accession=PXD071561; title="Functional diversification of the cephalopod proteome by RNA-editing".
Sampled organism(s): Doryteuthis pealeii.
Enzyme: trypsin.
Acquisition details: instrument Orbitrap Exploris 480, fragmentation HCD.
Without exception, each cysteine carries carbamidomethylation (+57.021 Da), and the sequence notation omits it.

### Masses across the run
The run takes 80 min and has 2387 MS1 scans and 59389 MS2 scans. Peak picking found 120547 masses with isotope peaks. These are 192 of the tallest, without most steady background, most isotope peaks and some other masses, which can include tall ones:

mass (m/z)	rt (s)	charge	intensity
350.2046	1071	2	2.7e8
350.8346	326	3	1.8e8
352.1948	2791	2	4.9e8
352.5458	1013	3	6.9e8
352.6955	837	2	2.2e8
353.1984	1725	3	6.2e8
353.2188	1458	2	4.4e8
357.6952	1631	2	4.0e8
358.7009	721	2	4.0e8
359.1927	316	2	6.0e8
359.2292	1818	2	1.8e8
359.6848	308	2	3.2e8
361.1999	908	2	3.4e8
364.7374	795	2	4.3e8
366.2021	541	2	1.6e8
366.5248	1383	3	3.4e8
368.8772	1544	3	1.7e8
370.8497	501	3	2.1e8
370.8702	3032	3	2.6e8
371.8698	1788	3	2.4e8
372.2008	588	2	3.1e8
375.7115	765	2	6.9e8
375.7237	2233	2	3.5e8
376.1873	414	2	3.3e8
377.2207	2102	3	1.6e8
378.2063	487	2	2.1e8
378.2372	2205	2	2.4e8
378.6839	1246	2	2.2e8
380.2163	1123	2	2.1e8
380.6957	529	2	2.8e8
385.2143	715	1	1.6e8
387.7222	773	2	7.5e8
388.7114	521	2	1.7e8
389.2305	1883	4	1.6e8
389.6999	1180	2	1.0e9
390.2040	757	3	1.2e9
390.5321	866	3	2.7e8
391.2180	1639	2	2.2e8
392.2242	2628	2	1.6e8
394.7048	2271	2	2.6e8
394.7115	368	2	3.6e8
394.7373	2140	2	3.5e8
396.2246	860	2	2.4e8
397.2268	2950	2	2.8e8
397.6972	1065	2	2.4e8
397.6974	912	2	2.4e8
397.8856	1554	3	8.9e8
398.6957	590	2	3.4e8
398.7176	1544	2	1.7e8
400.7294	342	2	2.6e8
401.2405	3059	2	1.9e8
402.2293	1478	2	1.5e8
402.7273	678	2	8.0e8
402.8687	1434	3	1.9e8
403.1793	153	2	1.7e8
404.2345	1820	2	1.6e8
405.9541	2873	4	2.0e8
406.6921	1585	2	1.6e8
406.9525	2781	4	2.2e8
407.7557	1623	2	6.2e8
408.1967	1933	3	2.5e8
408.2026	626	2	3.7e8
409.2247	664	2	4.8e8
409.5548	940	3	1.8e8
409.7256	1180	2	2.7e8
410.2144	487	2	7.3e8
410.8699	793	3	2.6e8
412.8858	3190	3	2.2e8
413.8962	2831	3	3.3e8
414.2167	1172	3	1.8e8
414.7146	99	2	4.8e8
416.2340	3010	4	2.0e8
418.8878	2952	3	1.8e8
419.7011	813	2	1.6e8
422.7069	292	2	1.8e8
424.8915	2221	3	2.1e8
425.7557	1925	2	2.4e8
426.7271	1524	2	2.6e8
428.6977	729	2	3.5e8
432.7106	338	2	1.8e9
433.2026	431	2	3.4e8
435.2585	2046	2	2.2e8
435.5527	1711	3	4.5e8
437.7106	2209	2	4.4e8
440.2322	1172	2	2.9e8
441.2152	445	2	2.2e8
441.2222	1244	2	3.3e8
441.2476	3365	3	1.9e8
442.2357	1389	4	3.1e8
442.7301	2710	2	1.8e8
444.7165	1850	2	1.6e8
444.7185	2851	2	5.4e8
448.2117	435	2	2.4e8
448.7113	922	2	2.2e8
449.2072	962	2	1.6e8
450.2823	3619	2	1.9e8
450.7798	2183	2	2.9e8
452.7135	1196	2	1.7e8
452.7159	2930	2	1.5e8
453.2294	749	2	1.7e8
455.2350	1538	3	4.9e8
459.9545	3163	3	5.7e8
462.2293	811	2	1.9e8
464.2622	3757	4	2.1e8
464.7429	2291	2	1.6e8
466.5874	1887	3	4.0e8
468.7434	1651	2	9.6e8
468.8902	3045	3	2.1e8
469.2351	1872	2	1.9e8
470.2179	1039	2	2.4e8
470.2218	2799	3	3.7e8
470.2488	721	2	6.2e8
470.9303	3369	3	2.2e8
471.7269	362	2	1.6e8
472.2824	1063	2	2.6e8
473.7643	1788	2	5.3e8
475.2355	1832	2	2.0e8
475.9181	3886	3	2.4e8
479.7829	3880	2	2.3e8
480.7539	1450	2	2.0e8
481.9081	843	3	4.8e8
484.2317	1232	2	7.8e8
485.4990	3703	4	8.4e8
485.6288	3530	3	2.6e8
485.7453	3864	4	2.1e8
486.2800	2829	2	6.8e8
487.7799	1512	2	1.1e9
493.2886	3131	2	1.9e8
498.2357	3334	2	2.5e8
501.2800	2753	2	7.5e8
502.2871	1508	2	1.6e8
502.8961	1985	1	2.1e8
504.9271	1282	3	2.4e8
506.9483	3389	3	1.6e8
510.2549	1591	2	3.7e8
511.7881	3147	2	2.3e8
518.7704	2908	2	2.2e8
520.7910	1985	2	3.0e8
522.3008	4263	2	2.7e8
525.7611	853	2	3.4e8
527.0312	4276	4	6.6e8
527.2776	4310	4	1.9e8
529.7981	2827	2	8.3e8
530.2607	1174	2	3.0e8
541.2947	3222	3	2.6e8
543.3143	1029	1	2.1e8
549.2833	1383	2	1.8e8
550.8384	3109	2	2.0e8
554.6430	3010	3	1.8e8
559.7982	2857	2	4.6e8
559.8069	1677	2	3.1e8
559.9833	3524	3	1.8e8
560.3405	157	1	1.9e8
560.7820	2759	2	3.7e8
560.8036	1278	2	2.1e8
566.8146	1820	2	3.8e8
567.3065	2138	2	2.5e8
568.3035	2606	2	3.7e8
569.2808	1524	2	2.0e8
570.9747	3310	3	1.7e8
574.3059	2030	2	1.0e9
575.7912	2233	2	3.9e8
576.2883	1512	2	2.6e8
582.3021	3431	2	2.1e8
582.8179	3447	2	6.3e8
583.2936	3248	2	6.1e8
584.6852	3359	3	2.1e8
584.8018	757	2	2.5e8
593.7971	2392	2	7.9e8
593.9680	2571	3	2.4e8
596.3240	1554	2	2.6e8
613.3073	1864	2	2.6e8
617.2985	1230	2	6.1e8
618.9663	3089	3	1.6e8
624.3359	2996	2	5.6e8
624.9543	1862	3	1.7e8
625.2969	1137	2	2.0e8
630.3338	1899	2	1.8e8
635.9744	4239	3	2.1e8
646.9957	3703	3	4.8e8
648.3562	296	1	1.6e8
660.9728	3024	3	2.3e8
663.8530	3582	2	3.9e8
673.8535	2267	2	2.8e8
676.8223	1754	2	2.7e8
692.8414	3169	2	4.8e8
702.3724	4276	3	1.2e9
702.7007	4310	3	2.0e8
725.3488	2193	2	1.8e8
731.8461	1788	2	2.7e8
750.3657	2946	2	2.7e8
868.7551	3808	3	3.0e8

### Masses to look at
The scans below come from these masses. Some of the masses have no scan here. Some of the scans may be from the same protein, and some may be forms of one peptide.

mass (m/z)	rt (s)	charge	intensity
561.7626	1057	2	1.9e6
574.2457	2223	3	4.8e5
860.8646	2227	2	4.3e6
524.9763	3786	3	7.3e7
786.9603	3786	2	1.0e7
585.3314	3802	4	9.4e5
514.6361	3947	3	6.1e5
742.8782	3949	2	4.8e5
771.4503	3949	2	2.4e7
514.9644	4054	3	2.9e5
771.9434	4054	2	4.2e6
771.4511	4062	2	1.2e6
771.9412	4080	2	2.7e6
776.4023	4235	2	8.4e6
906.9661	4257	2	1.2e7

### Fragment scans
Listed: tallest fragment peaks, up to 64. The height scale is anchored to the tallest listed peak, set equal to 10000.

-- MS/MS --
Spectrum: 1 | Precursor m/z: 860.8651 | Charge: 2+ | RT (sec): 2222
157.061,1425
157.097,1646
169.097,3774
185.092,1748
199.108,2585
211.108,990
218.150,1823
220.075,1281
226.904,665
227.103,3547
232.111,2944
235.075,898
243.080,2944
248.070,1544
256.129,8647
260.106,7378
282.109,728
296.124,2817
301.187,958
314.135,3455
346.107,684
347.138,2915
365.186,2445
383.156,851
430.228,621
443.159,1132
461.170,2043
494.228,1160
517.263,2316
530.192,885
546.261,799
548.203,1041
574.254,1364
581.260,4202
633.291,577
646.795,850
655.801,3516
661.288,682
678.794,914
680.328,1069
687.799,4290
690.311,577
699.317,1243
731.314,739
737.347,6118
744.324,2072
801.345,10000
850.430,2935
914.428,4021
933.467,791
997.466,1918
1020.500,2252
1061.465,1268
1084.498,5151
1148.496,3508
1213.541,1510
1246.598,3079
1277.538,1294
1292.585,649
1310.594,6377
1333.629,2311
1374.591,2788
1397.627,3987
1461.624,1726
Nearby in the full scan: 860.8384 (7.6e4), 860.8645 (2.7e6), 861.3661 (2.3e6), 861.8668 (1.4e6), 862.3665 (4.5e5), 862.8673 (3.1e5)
Likeliest peptide: VCSPESM[Oxidation]IGYSEM[Oxidation]AK
Certainty: very strong
Source protein: Vesicle-fusing ATPase (nsf, O46136, Doryteuthis pealeii)
Fragment ions:
* 218.150 = y2
* 232.111 = a2
* 260.106 = b2
* 296.124 = int(SPE-H2O)
* 301.187 = y3-CH4SO
* 314.135 = int(SPE)
* 347.138 = b3
* 365.186 = y3
* 430.228 = y4-CH4SO
* 461.170 = int(PESM[Oxidation])
* 494.228 = y4
* 517.263 = y5-CH4SO
* 574.254 = int(PESM[Oxidation]I)
* 581.260 = y5
* 655.801 = y12-CH4SO^2
* 678.794 = y12-H2O^2
* 680.328 = y6-CH4SO
* 687.799 = y12^2
* 699.317 = y13-CH4SO^2
* 731.314 = y13^2
* 737.347 = y7-CH4SO
* 744.324 = y6
* 801.345 = y7
* 850.430 = y8-CH4SO
* 914.428 = y8
* 997.466 = y9-CH4SO
* 1061.465 = y9
* 1084.498 = y10-CH4SO
* 1148.496 = y10
* 1213.541 = y11-CH4SO
* 1277.538 = y11
* 1310.594 = y12-CH4SO
* 1374.591 = y12
* 1397.627 = y13-CH4SO
* 1461.624 = y13

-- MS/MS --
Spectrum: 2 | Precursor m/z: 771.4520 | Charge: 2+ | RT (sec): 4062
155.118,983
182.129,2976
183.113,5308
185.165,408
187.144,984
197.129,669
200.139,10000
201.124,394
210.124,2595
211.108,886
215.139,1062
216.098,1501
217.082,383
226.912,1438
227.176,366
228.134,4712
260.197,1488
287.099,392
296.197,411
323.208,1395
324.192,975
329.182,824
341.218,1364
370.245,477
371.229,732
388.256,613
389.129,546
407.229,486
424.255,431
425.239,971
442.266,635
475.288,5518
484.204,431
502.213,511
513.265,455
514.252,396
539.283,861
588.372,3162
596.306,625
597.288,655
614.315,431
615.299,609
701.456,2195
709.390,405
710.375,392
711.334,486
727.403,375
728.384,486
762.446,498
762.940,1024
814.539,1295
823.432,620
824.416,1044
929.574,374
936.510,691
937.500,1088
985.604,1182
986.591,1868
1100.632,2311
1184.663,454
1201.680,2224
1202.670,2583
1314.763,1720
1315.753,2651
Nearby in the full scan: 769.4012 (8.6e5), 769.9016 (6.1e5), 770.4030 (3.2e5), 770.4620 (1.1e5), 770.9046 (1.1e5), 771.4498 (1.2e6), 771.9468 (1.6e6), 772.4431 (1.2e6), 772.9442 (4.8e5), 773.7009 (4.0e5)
Likeliest peptide: QVLTDGNLLISQIK
Certainty: very strong
Source protein: Vesicle-fusing ATPase (nsf, O46136, Doryteuthis pealeii)
Fragment ions:
* 183.113 = int(IS-H2O)
* 187.144 = int(LT-CO)
* 197.129 = int(LT-H2O)
* 200.139 = a2
* 201.124 = int(IS)
* 210.124 = b2-H2O
* 211.108 = b2-NH3
* 215.139 = int(LT)
* 216.098 = int(SQ)
* 217.082 = int(TD)
* 227.176 = int(LL)
* 228.134 = b2
* 260.197 = y2
* 287.099 = int(DGN)
* 323.208 = b3-H2O
* 324.192 = b3-NH3
* 329.182 = int(ISQ)
* 341.218 = b3
* 370.245 = y3-H2O
* 371.229 = y3-NH3
* 388.256 = y3
* 424.255 = b4-H2O
* 425.239 = b4-NH3
* 442.266 = b4
* 475.288 = y4
* 539.283 = b5-H2O
* 588.372 = y5
* 596.306 = b6-H2O
* 597.288 = b6-NH3
* 614.315 = b6
* 701.456 = y6
* 711.334 = b7-NH3
* 762.446 = precursor-H2O^2
* 762.940 = precursor-NH3^2
* 814.539 = y7
* 823.432 = b8-H2O
* 824.416 = b8-NH3
* 936.510 = b9-H2O
* 937.500 = b9-NH3
* 985.604 = y9
* 1100.632 = y10
* 1184.663 = y11-NH3
* 1201.680 = y11
* 1314.763 = y12

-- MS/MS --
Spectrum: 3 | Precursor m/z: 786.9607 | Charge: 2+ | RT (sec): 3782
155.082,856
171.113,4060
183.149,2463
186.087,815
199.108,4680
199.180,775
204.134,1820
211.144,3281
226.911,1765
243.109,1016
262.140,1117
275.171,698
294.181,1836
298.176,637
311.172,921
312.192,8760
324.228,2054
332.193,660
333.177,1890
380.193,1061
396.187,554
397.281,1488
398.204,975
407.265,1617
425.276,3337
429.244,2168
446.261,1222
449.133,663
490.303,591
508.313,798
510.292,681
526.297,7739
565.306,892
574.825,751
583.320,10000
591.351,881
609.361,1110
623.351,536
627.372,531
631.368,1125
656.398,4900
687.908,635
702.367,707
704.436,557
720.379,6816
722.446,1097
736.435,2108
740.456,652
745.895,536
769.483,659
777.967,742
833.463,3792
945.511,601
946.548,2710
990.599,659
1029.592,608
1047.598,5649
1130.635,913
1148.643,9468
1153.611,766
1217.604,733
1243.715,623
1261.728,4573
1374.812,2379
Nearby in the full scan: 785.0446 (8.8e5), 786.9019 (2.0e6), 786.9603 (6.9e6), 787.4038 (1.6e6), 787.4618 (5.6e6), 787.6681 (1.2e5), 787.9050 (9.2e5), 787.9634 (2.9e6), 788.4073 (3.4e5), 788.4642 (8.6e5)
Likeliest peptide: TPLLTTLLHGPPGAGK
Certainty: very strong
Source protein: Vesicle-fusing ATPase (nsf, O46136, Doryteuthis pealeii)
Fragment ions:
* 155.082 = int(GP)
* 171.113 = a2
* 183.149 = int(PL-CO)
* 186.087 = int(GAG)
* 199.108 = b2
* 204.134 = y2
* 211.144 = int(PL)
* 275.171 = y3
* 294.181 = b3-H2O
* 312.192 = b3
* 324.228 = int(PLL)
* 332.193 = y4
* 380.193 = int(PPGAG)
* 397.281 = a4
* 407.265 = b4-H2O
* 425.276 = b4
* 429.244 = y5
* 508.313 = b5-H2O
* 526.297 = y6
* 574.825 = y12^2
* 583.320 = y7
* 609.361 = b6-H2O
* 627.372 = b6
* 631.368 = y13^2
* 687.908 = y14^2
* 720.379 = y8
* 722.446 = b7-H2O
* 736.435 = y15^2
* 740.456 = b7
* 833.463 = y9
* 946.548 = y10
* 990.599 = b9
* 1047.598 = y11
* 1130.635 = y12-H2O
* 1148.643 = y12
* 1243.715 = y13-H2O
* 1261.728 = y13
* 1374.812 = y14

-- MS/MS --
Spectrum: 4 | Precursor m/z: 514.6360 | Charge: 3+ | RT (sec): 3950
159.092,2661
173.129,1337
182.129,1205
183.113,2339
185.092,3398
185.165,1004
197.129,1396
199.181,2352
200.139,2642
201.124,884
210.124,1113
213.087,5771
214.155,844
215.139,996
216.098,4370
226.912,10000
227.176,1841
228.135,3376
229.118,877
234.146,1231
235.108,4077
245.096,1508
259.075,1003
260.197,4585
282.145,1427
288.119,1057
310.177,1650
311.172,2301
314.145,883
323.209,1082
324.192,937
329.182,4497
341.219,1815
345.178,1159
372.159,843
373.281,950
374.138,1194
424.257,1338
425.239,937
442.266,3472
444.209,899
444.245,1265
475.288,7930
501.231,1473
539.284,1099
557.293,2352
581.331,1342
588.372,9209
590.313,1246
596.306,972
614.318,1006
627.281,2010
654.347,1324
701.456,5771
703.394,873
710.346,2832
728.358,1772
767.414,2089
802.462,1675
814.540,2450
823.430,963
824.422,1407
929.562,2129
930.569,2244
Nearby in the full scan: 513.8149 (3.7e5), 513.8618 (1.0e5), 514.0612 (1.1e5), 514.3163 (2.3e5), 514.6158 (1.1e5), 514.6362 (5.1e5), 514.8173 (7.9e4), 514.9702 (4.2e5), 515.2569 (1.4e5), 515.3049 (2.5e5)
The same neutral mass as scan 2, in a different charge state, but 2 min earlier. Recurring here: scan 2's b3, b4, b6, y2, y4, y5, y6 and y7.
Likeliest peptide: QVLTDGNLLISQIK
Certainty: very strong
Source protein: Vesicle-fusing ATPase (nsf, O46136, Doryteuthis pealeii)
Fragment ions:
* 173.129 = int(IS-CO)
* 183.113 = int(IS-H2O)
* 197.129 = int(LT-H2O)
* 199.181 = int(LL-CO)
* 200.139 = a2
* 201.124 = int(IS)
* 210.124 = b2-H2O
* 215.139 = int(LT)
* 216.098 = int(SQ)
* 227.176 = int(LL)
* 228.135 = b2
* 260.197 = y2
* 311.172 = int(ISQ-H2O)
* 323.209 = b3-H2O
* 324.192 = b3-NH3
* 329.182 = int(ISQ)
* 341.219 = b3
* 424.257 = b4-H2O
* 425.239 = b4-NH3
* 442.266 = b4
* 475.288 = y4
* 539.284 = b5-H2O
* 557.293 = b5
* 588.372 = y5
* 596.306 = b6-H2O
* 614.318 = b6
* 701.456 = y6
* 710.346 = b7-H2O
* 728.358 = b7
* 814.540 = y7
* 823.430 = b8-H2O
* 824.422 = b8-NH3

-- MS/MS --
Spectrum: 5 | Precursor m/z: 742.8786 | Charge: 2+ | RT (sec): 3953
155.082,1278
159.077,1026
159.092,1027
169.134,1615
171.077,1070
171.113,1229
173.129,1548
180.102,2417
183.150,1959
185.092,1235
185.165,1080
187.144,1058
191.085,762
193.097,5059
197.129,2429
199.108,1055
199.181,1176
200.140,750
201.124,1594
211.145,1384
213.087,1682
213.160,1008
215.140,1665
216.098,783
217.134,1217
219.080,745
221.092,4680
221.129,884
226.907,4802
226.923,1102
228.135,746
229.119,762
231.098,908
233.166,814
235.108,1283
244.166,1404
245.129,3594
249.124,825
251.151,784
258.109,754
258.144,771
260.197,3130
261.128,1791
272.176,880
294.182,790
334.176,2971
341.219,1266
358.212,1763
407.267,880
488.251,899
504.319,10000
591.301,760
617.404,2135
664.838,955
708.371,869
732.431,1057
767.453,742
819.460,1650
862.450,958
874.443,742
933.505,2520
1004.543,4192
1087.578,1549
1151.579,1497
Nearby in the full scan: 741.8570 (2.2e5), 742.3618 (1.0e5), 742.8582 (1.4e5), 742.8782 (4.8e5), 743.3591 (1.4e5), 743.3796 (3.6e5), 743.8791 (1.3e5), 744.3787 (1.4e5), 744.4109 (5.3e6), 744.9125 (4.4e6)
Likeliest peptide: GYLM[Oxidation]ANSDLPFIK
Certainty: very strong
Source protein: Vesicle-fusing ATPase (nsf, O46136, Doryteuthis pealeii)
Fragment ions:
* 193.097 = a2
* 221.092 = b2
* 260.197 = y2
* 334.176 = b3
* 358.212 = int(LPF)
* 407.267 = y3
* 488.251 = b5-CH4SO
* 504.319 = y4
* 617.404 = y5
* 732.431 = y6
* 819.460 = y7
* 933.505 = y8
* 1004.543 = y9
* 1087.578 = y10-CH4SO
* 1151.579 = y10

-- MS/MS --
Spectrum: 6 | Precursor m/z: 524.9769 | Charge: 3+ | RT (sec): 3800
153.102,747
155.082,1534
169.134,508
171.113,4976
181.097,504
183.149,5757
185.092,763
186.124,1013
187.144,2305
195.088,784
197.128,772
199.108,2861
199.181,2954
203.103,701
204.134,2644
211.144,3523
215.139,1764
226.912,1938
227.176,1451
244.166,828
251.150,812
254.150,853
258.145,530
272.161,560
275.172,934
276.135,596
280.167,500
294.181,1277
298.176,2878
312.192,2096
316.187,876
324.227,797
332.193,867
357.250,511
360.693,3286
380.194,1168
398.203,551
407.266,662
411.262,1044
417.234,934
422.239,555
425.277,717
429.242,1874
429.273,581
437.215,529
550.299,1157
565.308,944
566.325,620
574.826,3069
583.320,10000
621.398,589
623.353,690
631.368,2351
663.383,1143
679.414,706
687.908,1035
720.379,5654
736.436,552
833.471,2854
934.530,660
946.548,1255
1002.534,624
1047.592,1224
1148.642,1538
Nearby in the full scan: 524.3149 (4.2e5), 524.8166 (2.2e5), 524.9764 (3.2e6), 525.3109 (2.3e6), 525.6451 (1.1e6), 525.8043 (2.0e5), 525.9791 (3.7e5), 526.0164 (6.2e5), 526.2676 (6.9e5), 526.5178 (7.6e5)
The same neutral mass as scan 3, at another charge and at about the same time. The peaks in common include scan 3's y8, y10, y11, y12, y12^2, y13^2, y14^2 and y15^2.
Likeliest peptide: TPLLTTLLHGPPGAGK
Certainty: very strong
Source protein: Vesicle-fusing ATPase (nsf, O46136, Doryteuthis pealeii)
Fragment ions:
* 155.082 = int(GP)
* 171.113 = a2
* 181.097 = b2-H2O
* 183.149 = int(PL-CO)
* 185.092 = int(TT-H2O)
* 186.124 = y2-H2O
* 187.144 = int(LT-CO)
* 195.088 = int(HG)
* 197.128 = int(LT-H2O)
* 199.108 = b2
* 199.181 = int(LL-CO)
* 203.103 = int(TT)
* 204.134 = y2
* 211.144 = int(PL)
* 215.139 = int(LT)
* 227.176 = int(LL)
* 251.150 = int(LH)
* 258.145 = y3-NH3
* 275.172 = y3
* 294.181 = b3-H2O
* 298.176 = int(LTT-H2O)
* 312.192 = b3
* 316.187 = int(LTT)
* 324.227 = int(PLL)
* 332.193 = y4
* 360.693 = y8^2
* 380.194 = int(PPGAG)
* 407.266 = b4-H2O
* 417.234 = y9^2
* 425.277 = b4
* 429.242 = y5
* 429.273 = int(LLTT)
* 574.826 = y12^2
* 583.320 = y7
* 631.368 = y13^2
* 687.908 = y14^2
* 720.379 = y8
* 736.436 = y15^2
* 946.548 = y10
* 1047.592 = y11
* 1148.642 = y12

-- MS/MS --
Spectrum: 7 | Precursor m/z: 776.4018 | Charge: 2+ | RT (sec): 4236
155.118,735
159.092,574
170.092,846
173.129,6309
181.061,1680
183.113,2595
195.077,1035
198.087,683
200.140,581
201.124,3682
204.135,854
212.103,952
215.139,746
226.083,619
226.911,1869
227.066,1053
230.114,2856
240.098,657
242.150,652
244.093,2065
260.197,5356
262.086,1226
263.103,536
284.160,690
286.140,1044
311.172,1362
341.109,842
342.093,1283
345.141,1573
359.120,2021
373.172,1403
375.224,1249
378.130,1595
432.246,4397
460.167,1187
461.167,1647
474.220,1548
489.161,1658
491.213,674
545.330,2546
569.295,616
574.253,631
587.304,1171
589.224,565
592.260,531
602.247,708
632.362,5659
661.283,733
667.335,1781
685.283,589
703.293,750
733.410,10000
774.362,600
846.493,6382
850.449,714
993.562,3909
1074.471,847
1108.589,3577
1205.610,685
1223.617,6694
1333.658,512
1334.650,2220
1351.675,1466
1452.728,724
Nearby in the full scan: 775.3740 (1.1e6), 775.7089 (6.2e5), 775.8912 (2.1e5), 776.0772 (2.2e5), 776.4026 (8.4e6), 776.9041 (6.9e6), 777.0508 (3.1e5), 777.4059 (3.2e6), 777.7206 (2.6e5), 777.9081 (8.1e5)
Likeliest peptide: VTQDDFLTSLGDIK
Certainty: very strong
Source protein: Vesicle-fusing ATPase (nsf, O46136, Doryteuthis pealeii)
Fragment ions:
* 173.129 = a2
* 183.113 = b2-H2O
* 201.124 = b2
* 212.103 = int(TQ-H2O)
* 215.139 = int(LT)
* 230.114 = int(TQ)
* 244.093 = int(QD)
* 260.197 = y2
* 263.103 = int(DF)
* 286.140 = int(LGD)
* 311.172 = b3-H2O
* 345.141 = int(TQD)
* 359.120 = int(QDD)
* 373.172 = int(SLGD)
* 375.224 = y3
* 378.130 = int(DDF)
* 432.246 = y4
* 460.167 = int(TQDD)
* 491.213 = int(DDFL)
* 545.330 = y5
* 632.362 = y6
* 667.335 = y12-H2O^2
* 733.410 = y7
* 846.493 = y8
* 993.562 = y9
* 1108.589 = y10
* 1205.610 = y11-H2O
* 1223.617 = y11
* 1333.658 = y12-H2O
* 1334.650 = y12-NH3
* 1351.675 = y12
* 1452.728 = y13

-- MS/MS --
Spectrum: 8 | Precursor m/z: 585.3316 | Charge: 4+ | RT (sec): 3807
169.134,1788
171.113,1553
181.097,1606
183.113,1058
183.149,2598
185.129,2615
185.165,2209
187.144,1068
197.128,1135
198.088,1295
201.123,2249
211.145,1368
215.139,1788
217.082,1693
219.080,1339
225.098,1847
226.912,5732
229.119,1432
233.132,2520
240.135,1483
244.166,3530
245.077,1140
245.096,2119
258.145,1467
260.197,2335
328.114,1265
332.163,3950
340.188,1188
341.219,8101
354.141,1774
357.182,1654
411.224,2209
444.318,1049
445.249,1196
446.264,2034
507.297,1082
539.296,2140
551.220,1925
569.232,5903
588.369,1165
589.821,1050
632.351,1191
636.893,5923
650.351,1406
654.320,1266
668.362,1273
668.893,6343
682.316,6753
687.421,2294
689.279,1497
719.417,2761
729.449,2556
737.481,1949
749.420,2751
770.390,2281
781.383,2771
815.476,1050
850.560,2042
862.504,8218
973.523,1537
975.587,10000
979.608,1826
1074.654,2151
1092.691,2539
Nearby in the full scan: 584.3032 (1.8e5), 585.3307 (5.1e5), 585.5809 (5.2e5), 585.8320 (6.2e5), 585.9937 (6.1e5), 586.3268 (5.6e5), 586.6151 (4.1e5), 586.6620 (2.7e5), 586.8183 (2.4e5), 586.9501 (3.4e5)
Likeliest peptide: unidentified

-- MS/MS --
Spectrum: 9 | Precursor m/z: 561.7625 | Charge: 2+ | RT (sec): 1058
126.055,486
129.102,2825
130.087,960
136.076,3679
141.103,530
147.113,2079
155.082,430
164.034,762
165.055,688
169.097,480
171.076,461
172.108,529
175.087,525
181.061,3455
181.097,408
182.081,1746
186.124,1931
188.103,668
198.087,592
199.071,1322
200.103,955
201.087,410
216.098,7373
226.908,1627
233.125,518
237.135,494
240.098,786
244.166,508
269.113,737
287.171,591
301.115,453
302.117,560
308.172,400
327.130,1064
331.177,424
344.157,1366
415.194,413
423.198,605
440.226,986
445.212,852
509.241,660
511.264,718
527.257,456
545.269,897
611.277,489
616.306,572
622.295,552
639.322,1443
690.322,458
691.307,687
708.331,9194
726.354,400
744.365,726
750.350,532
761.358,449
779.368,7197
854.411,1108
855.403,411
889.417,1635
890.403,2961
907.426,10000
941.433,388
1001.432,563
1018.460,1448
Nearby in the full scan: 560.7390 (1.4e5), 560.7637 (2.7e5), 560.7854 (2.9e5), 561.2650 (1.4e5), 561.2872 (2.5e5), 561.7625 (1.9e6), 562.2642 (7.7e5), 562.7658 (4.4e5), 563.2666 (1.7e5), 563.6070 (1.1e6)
Likeliest peptide: SQQAPRADSY
Certainty: very strong
Source protein: Sodium/potassium-transporting ATPase subunit alpha (A4LAB2, Doryteuthis pealeii)
Fragment ions:
* 136.076 = imm. Y
* 141.103 = int(AP-CO)
* 169.097 = int(AP)
* 172.108 = int(QA-CO)
* 182.081 = y1
* 188.103 = a2
* 198.087 = b2-H2O
* 199.071 = b2-NH3
* 200.103 = int(QA)
* 216.098 = b2
* 269.113 = y2
* 327.130 = b3-NH3
* 344.157 = b3
* 415.194 = b4
* 440.226 = int(PRAD)
* 445.212 = y8-H2O^2
* 509.241 = y9-H2O^2
* 527.257 = int(PRADS)
* 611.277 = y5
* 690.322 = y6-H2O
* 691.307 = y6-NH3
* 708.331 = y6
* 761.358 = y7-H2O
* 779.368 = y7
* 854.411 = b8
* 889.417 = y8-H2O
* 890.403 = y8-NH3
* 907.426 = y8
* 1018.460 = y9-NH3

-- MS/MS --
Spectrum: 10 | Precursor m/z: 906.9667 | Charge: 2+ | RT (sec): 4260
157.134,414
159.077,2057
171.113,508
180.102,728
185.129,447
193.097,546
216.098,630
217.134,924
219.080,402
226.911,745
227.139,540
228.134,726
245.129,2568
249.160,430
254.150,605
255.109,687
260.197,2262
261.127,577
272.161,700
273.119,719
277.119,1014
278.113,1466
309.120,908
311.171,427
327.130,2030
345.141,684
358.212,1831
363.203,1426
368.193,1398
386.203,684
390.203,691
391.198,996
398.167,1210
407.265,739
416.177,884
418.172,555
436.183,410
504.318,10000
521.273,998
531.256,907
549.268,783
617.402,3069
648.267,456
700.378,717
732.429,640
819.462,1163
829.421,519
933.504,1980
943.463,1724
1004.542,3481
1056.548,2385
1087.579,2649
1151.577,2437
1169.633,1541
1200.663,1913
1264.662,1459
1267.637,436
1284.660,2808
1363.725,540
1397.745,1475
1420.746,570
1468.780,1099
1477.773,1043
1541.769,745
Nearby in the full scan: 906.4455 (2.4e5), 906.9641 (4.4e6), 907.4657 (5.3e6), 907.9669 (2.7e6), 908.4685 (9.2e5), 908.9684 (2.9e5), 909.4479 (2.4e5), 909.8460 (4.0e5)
Relative to scan 5, the neutral mass is about 328.18 Da heavier. The peaks in common include that scan's y3, y4, y5, y6, y7, y8, y9 and y10. Shifted by that mass: that scan's b2 to 549.268 (b6 here).
Likeliest peptide: SALGGYLM[Oxidation]ANSDLPFIK
Certainty: very strong
Source protein: Vesicle-fusing ATPase (nsf, O46136, Doryteuthis pealeii)
Fragment ions:
* 157.134 = int(AL-CO)
* 159.077 = b2
* 171.113 = int(LG)
* 185.129 = int(AL)
* 217.134 = int(PF-CO)
* 219.080 = int(M[Oxidation]A)
* 228.134 = int(LGG)
* 245.129 = int(PF)
* 254.150 = b3-H2O
* 255.109 = int(ANS-H2O)
* 260.197 = y2
* 261.127 = int(LM[Oxidation])
* 272.161 = b3
* 273.119 = int(ANS)
* 278.113 = int(GGY)
* 311.171 = b4-H2O
* 358.212 = a5
* 368.193 = b5-H2O
* 386.203 = b5
* 391.198 = int(LGGY)
* 407.265 = y3
* 504.318 = y4
* 521.273 = a6
* 531.256 = b6-H2O
* 549.268 = b6
* 617.402 = y5
* 732.429 = y6
* 819.462 = y7
* 933.504 = y8
* 1004.542 = y9
* 1087.579 = y10-CH4SO
* 1151.577 = y10
* 1200.663 = y11-CH4SO
* 1264.662 = y11
* 1363.725 = y12-CH4SO
* 1420.746 = y13-CH4SO
* 1477.773 = y14-CH4SO
* 1541.769 = y14

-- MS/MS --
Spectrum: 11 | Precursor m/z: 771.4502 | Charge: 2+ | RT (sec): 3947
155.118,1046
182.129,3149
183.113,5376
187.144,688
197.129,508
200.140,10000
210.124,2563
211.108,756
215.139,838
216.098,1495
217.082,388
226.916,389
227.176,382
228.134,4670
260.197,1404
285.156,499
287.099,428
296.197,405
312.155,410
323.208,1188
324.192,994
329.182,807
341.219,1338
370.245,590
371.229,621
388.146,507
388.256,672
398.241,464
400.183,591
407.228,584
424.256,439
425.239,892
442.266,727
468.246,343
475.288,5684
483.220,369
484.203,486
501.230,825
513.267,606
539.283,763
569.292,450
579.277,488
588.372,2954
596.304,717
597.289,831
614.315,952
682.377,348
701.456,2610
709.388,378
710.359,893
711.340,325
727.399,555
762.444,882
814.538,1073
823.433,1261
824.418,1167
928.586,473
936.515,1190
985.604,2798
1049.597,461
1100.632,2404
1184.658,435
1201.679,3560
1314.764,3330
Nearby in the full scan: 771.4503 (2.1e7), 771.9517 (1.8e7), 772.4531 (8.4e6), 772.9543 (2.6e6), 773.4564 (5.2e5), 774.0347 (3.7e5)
The same neutral mass as scan 4, at another charge and at about the same time. The peaks in common include scan 4's b3, b4, b6, y2, y4, y5, y6 and y7.
Likeliest peptide: QVLTDGNLLISQIK
Certainty: very strong
Source protein: Vesicle-fusing ATPase (nsf, O46136, Doryteuthis pealeii)
Fragment ions:
* 187.144 = int(LT-CO)
* 197.129 = int(LT-H2O)
* 200.140 = a2
* 210.124 = b2-H2O
* 211.108 = b2-NH3
* 215.139 = int(LT)
* 216.098 = int(SQ)
* 217.082 = int(TD)
* 227.176 = int(LL)
* 228.134 = b2
* 260.197 = y2
* 285.156 = int(GNL)
* 287.099 = int(DGN)
* 323.208 = b3-H2O
* 324.192 = b3-NH3
* 329.182 = int(ISQ)
* 341.219 = b3
* 370.245 = y3-H2O
* 371.229 = y3-NH3
* 388.146 = int(TDGN)
* 388.256 = y3
* 398.241 = int(GNLL)
* 400.183 = int(DGNL)
* 424.256 = b4-H2O
* 425.239 = b4-NH3
* 442.266 = b4
* 475.288 = y4
* 539.283 = b5-H2O
* 588.372 = y5
* 596.304 = b6-H2O
* 597.289 = b6-NH3
* 614.315 = b6
* 701.456 = y6
* 762.444 = precursor-H2O^2
* 814.538 = y7
* 823.433 = b8-H2O
* 824.418 = b8-NH3
* 928.586 = y8
* 936.515 = b9-H2O
* 985.604 = y9
* 1049.597 = b10-H2O
* 1100.632 = y10
* 1184.658 = y11-NH3
* 1201.679 = y11
* 1314.764 = y12

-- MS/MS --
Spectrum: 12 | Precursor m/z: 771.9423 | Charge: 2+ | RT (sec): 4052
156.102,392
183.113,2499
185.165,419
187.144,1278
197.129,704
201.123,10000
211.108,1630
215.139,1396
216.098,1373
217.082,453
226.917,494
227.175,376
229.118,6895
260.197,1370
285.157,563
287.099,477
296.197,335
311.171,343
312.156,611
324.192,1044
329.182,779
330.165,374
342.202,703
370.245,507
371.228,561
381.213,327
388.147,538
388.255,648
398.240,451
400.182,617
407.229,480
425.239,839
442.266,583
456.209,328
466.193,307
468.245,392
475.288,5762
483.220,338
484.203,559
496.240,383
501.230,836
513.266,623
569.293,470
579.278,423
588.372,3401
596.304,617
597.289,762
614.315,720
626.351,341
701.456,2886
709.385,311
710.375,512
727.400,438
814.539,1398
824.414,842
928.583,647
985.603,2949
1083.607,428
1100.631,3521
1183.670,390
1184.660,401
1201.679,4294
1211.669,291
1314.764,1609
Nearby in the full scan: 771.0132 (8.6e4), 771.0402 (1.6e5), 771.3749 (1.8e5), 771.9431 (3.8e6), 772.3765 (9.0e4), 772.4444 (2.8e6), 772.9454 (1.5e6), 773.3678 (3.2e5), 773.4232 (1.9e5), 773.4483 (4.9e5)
Relative to scan 2, this peptide measures about 0.98 Da heavier. Shared peaks include scan 2's y4, y5, y6, y7, y9, y10, y11 and y12. Shifted by that mass: that scan's b2 to 229.118, b3 to 342.202.
Likeliest peptide: Q[Deamidated]VLTDGNLLISQIK
Certainty: very strong
Source protein: Vesicle-fusing ATPase (nsf, O46136, Doryteuthis pealeii)
Fragment ions:
* 187.144 = int(LT-CO)
* 197.129 = int(LT-H2O)
* 201.123 = a2
* 211.108 = b2-H2O
* 215.139 = int(LT)
* 216.098 = int(SQ)
* 217.082 = int(TD)
* 227.175 = int(LL)
* 229.118 = b2
* 260.197 = y2
* 285.157 = int(GNL)
* 287.099 = int(DGN)
* 311.171 = int(ISQ-H2O)
* 312.156 = int(LTD-H2O)
* 324.192 = b3-H2O
* 329.182 = int(ISQ)
* 330.165 = int(LTD)
* 342.202 = b3
* 370.245 = y3-H2O
* 371.228 = y3-NH3
* 388.147 = int(TDGN)
* 388.255 = y3
* 398.240 = int(GNLL)
* 400.182 = int(DGNL)
* 425.239 = b4-H2O
* 442.266 = int(LISQ)
* 475.288 = y4
* 588.372 = y5
* 597.289 = b6-H2O
* 701.456 = y6
* 814.539 = y7
* 824.414 = b8-H2O
* 928.583 = y8
* 985.603 = y9
* 1083.607 = y10-NH3
* 1100.631 = y10
* 1183.670 = y11-H2O
* 1184.660 = y11-NH3
* 1201.679 = y11
* 1314.764 = y12

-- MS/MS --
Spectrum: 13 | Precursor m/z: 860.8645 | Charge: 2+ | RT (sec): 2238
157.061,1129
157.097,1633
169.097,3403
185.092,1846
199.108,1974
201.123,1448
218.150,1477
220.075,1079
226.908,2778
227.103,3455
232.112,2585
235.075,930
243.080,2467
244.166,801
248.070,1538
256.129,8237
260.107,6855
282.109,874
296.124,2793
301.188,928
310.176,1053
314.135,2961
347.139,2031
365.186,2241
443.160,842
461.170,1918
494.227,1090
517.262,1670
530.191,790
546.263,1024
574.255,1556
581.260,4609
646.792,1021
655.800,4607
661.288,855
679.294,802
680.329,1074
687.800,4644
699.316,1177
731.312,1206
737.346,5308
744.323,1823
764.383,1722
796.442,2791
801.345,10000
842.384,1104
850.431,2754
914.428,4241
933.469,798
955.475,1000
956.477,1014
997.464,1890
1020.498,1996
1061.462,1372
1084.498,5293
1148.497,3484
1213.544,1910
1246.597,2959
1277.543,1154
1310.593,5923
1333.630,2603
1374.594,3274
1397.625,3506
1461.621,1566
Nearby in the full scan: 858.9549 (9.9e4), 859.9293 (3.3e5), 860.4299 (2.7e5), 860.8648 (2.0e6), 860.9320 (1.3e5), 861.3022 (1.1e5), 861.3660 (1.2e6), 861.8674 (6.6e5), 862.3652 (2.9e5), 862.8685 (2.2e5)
The same precursor as scan 1 and at about the same time. Recurring here: scan 1's y8, y9, y10, y11, y12, y12^2, y13 and y13^2.
Likeliest peptide: VCSPESM[Oxidation]IGYSEM[Oxidation]AK
Certainty: very strong
Source protein: Vesicle-fusing ATPase (nsf, O46136, Doryteuthis pealeii)
Fragment ions:
* 201.123 = y2-NH3
* 218.150 = y2
* 232.112 = a2
* 260.107 = b2
* 296.124 = int(SPE-H2O)
* 301.188 = y3-CH4SO
* 314.135 = int(SPE)
* 347.139 = b3
* 365.186 = y3
* 461.170 = int(PESM[Oxidation])
* 494.227 = y4
* 517.262 = y5-CH4SO
* 574.255 = int(PESM[Oxidation]I)
* 581.260 = y5
* 655.800 = y12-CH4SO^2
* 680.329 = y6-CH4SO
* 687.800 = y12^2
* 699.316 = y13-CH4SO^2
* 731.312 = y13^2
* 737.346 = y7-CH4SO
* 744.323 = y6
* 801.345 = y7
* 850.431 = y8-CH4SO
* 914.428 = y8
* 997.464 = y9-CH4SO
* 1061.462 = y9
* 1084.498 = y10-CH4SO
* 1148.497 = y10
* 1213.544 = y11-CH4SO
* 1277.543 = y11
* 1310.593 = y12-CH4SO
* 1374.594 = y12
* 1397.625 = y13-CH4SO
* 1461.621 = y13

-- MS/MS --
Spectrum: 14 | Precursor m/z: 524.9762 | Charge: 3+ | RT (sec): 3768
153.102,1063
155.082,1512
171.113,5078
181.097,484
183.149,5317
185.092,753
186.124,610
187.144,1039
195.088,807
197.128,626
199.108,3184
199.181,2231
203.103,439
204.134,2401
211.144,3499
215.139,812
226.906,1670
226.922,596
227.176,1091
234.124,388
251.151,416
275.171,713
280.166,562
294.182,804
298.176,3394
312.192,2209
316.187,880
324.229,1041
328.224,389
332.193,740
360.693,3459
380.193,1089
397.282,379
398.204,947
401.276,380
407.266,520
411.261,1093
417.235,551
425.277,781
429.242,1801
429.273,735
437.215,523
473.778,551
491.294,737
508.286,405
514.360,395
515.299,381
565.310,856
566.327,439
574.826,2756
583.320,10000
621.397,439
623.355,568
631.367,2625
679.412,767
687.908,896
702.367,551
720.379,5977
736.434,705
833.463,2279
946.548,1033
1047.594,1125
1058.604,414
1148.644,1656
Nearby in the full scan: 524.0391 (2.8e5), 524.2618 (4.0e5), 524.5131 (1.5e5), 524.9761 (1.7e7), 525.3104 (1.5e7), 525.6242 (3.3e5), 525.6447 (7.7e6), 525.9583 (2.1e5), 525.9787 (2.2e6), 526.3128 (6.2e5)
Same neutral mass as scan 3, in a different charge state and at about the same time. Recurring here: that scan's y9, y10, y11, y12, y12^2, y13^2, y14^2 and y15^2.
Likeliest peptide: TPLLTTLLHGPPGAGK
Certainty: very strong
Source protein: Vesicle-fusing ATPase (nsf, O46136, Doryteuthis pealeii)
Fragment ions:
* 155.082 = int(GP)
* 171.113 = a2
* 181.097 = b2-H2O
* 183.149 = int(PL-CO)
* 185.092 = int(TT-H2O)
* 186.124 = y2-H2O
* 187.144 = int(LT-CO)
* 195.088 = int(HG)
* 197.128 = int(LT-H2O)
* 199.108 = b2
* 199.181 = int(LL-CO)
* 203.103 = int(TT)
* 204.134 = y2
* 211.144 = int(PL)
* 215.139 = int(LT)
* 227.176 = int(LL)
* 251.151 = int(LH)
* 275.171 = y3
* 294.182 = b3-H2O
* 298.176 = int(LTT-H2O)
* 312.192 = b3
* 316.187 = int(LTT)
* 324.229 = int(PLL)
* 328.224 = int(LLT)
* 332.193 = y4
* 360.693 = y8^2
* 380.193 = int(PPGAG)
* 397.282 = a4
* 407.266 = b4-H2O
* 417.235 = y9^2
* 425.277 = b4
* 429.242 = y5
* 429.273 = int(LLTT)
* 473.778 = y10^2
* 491.294 = y15^3
* 574.826 = y12^2
* 583.320 = y7
* 631.367 = y13^2
* 687.908 = y14^2
* 720.379 = y8
* 736.434 = y15^2
* 833.463 = y9
* 946.548 = y10
* 1047.594 = y11
* 1148.644 = y12

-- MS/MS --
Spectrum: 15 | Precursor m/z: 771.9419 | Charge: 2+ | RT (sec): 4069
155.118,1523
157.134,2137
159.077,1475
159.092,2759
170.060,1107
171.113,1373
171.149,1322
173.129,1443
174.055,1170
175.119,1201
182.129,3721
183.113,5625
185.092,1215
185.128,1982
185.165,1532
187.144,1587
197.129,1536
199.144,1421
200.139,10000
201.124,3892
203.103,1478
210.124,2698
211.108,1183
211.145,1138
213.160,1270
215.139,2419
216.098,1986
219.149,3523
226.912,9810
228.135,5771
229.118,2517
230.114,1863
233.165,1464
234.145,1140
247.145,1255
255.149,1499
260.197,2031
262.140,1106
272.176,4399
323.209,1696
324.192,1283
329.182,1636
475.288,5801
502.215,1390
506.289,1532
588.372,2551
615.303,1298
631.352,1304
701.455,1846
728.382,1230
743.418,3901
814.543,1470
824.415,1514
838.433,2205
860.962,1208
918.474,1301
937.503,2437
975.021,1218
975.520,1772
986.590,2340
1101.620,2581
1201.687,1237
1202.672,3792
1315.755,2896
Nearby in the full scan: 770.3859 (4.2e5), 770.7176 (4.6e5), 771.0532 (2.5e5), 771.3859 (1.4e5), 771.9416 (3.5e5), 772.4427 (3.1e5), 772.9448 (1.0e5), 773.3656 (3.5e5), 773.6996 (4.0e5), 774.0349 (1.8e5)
The same precursor as scan 12 and at about the same time. A modification may sit on another residue here, which would move the fragments between the two sites. Recurring here: that scan's y2, y4, y5, y6 and y7.
Likeliest peptide: QVLTDGN[Deamidated]LLISQIK
Certainty: strong
Source protein: Vesicle-fusing ATPase (nsf, O46136, Doryteuthis pealeii)
Fragment ions:
* 200.139 = a2
* 210.124 = b2-H2O
* 211.108 = b2-NH3
* 228.135 = b2
* 260.197 = y2
* 323.209 = b3-H2O
* 324.192 = b3-NH3
* 329.182 = int(ISQ)
* 475.288 = y4
* 588.372 = y5
* 701.455 = y6
* 814.543 = y7
* 824.415 = b8-H2O
* 937.503 = b9-H2O
* 986.590 = y9
* 1101.620 = y10
* 1202.672 = y11
* 1315.755 = y12

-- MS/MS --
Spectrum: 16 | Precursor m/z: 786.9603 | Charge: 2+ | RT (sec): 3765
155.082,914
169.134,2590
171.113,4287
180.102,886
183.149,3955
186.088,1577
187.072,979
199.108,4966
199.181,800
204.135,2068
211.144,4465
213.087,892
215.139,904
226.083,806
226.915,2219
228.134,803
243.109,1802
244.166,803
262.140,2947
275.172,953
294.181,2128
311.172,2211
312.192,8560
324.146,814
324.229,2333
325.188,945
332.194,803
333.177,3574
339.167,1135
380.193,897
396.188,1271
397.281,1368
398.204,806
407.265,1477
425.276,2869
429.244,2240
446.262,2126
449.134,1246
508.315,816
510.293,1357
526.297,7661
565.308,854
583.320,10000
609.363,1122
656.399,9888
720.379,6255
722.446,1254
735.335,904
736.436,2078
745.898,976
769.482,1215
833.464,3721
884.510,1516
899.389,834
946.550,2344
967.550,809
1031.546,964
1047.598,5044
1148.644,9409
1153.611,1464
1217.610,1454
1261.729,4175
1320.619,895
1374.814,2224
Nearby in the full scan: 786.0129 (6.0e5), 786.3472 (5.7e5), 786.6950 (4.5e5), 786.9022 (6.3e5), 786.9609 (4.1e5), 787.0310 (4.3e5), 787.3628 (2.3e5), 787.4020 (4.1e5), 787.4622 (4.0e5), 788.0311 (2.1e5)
Same neutral mass as scan 14, in a different charge state and at about the same time. Recurring here: that scan's y5, y7, y8, y9, y10, y11, y12 and y15^2.
Likeliest peptide: TPLLTTLLHGPPGAGK
Certainty: very strong
Source protein: Vesicle-fusing ATPase (nsf, O46136, Doryteuthis pealeii)
Fragment ions:
* 155.082 = int(GP)
* 171.113 = a2
* 183.149 = int(PL-CO)
* 186.088 = int(GAG)
* 199.108 = b2
* 204.135 = y2
* 211.144 = int(PL)
* 215.139 = int(LT)
* 275.172 = y3
* 294.181 = b3-H2O
* 312.192 = b3
* 324.229 = int(PLL)
* 332.194 = y4
* 380.193 = int(PPGAG)
* 397.281 = a4
* 407.265 = b4-H2O
* 425.276 = b4
* 429.244 = y5
* 508.315 = b5-H2O
* 526.297 = y6
* 583.320 = y7
* 609.363 = b6-H2O
* 720.379 = y8
* 722.446 = b7-H2O
* 736.436 = y15^2
* 833.464 = y9
* 946.550 = y10
* 1047.598 = y11
* 1148.644 = y12
* 1261.729 = y13
* 1374.814 = y14

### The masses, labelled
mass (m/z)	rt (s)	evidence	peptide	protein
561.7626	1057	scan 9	SQQAPRADSY	Sodium/potassium-transporting ATPase subunit alpha (A4LAB2)
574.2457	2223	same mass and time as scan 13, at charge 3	VCSPESM[Oxidation]IGYSEM[Oxidation]AK	nsf
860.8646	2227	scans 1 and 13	VCSPESM[Oxidation]IGYSEM[Oxidation]AK	nsf
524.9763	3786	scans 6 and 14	TPLLTTLLHGPPGAGK	nsf
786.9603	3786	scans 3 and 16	TPLLTTLLHGPPGAGK	nsf
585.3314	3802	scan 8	unassigned	-
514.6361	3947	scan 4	QVLTDGNLLISQIK	nsf
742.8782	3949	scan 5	GYLM[Oxidation]ANSDLPFIK	nsf
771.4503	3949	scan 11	QVLTDGNLLISQIK	nsf
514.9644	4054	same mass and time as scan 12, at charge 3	Q[Deamidated]VLTDGNLLISQIK	nsf
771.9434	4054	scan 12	Q[Deamidated]VLTDGNLLISQIK	nsf
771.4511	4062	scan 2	QVLTDGNLLISQIK	nsf
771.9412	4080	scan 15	QVLTDGN[Deamidated]LLISQIK	nsf
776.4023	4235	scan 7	VTQDDFLTSLGDIK	nsf
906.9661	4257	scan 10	SALGGYLM[Oxidation]ANSDLPFIK	nsf

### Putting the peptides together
- Scans 1, 2, 3, 4, 5, 6, 7, 10, 11, 12, 13, 14, 15 and 16: 6 peptides of Vesicle-fusing ATPase (nsf, O46136, Doryteuthis pealeii). These scans cover residues 332-345, 372-385 and 390-437 of its 600 residues.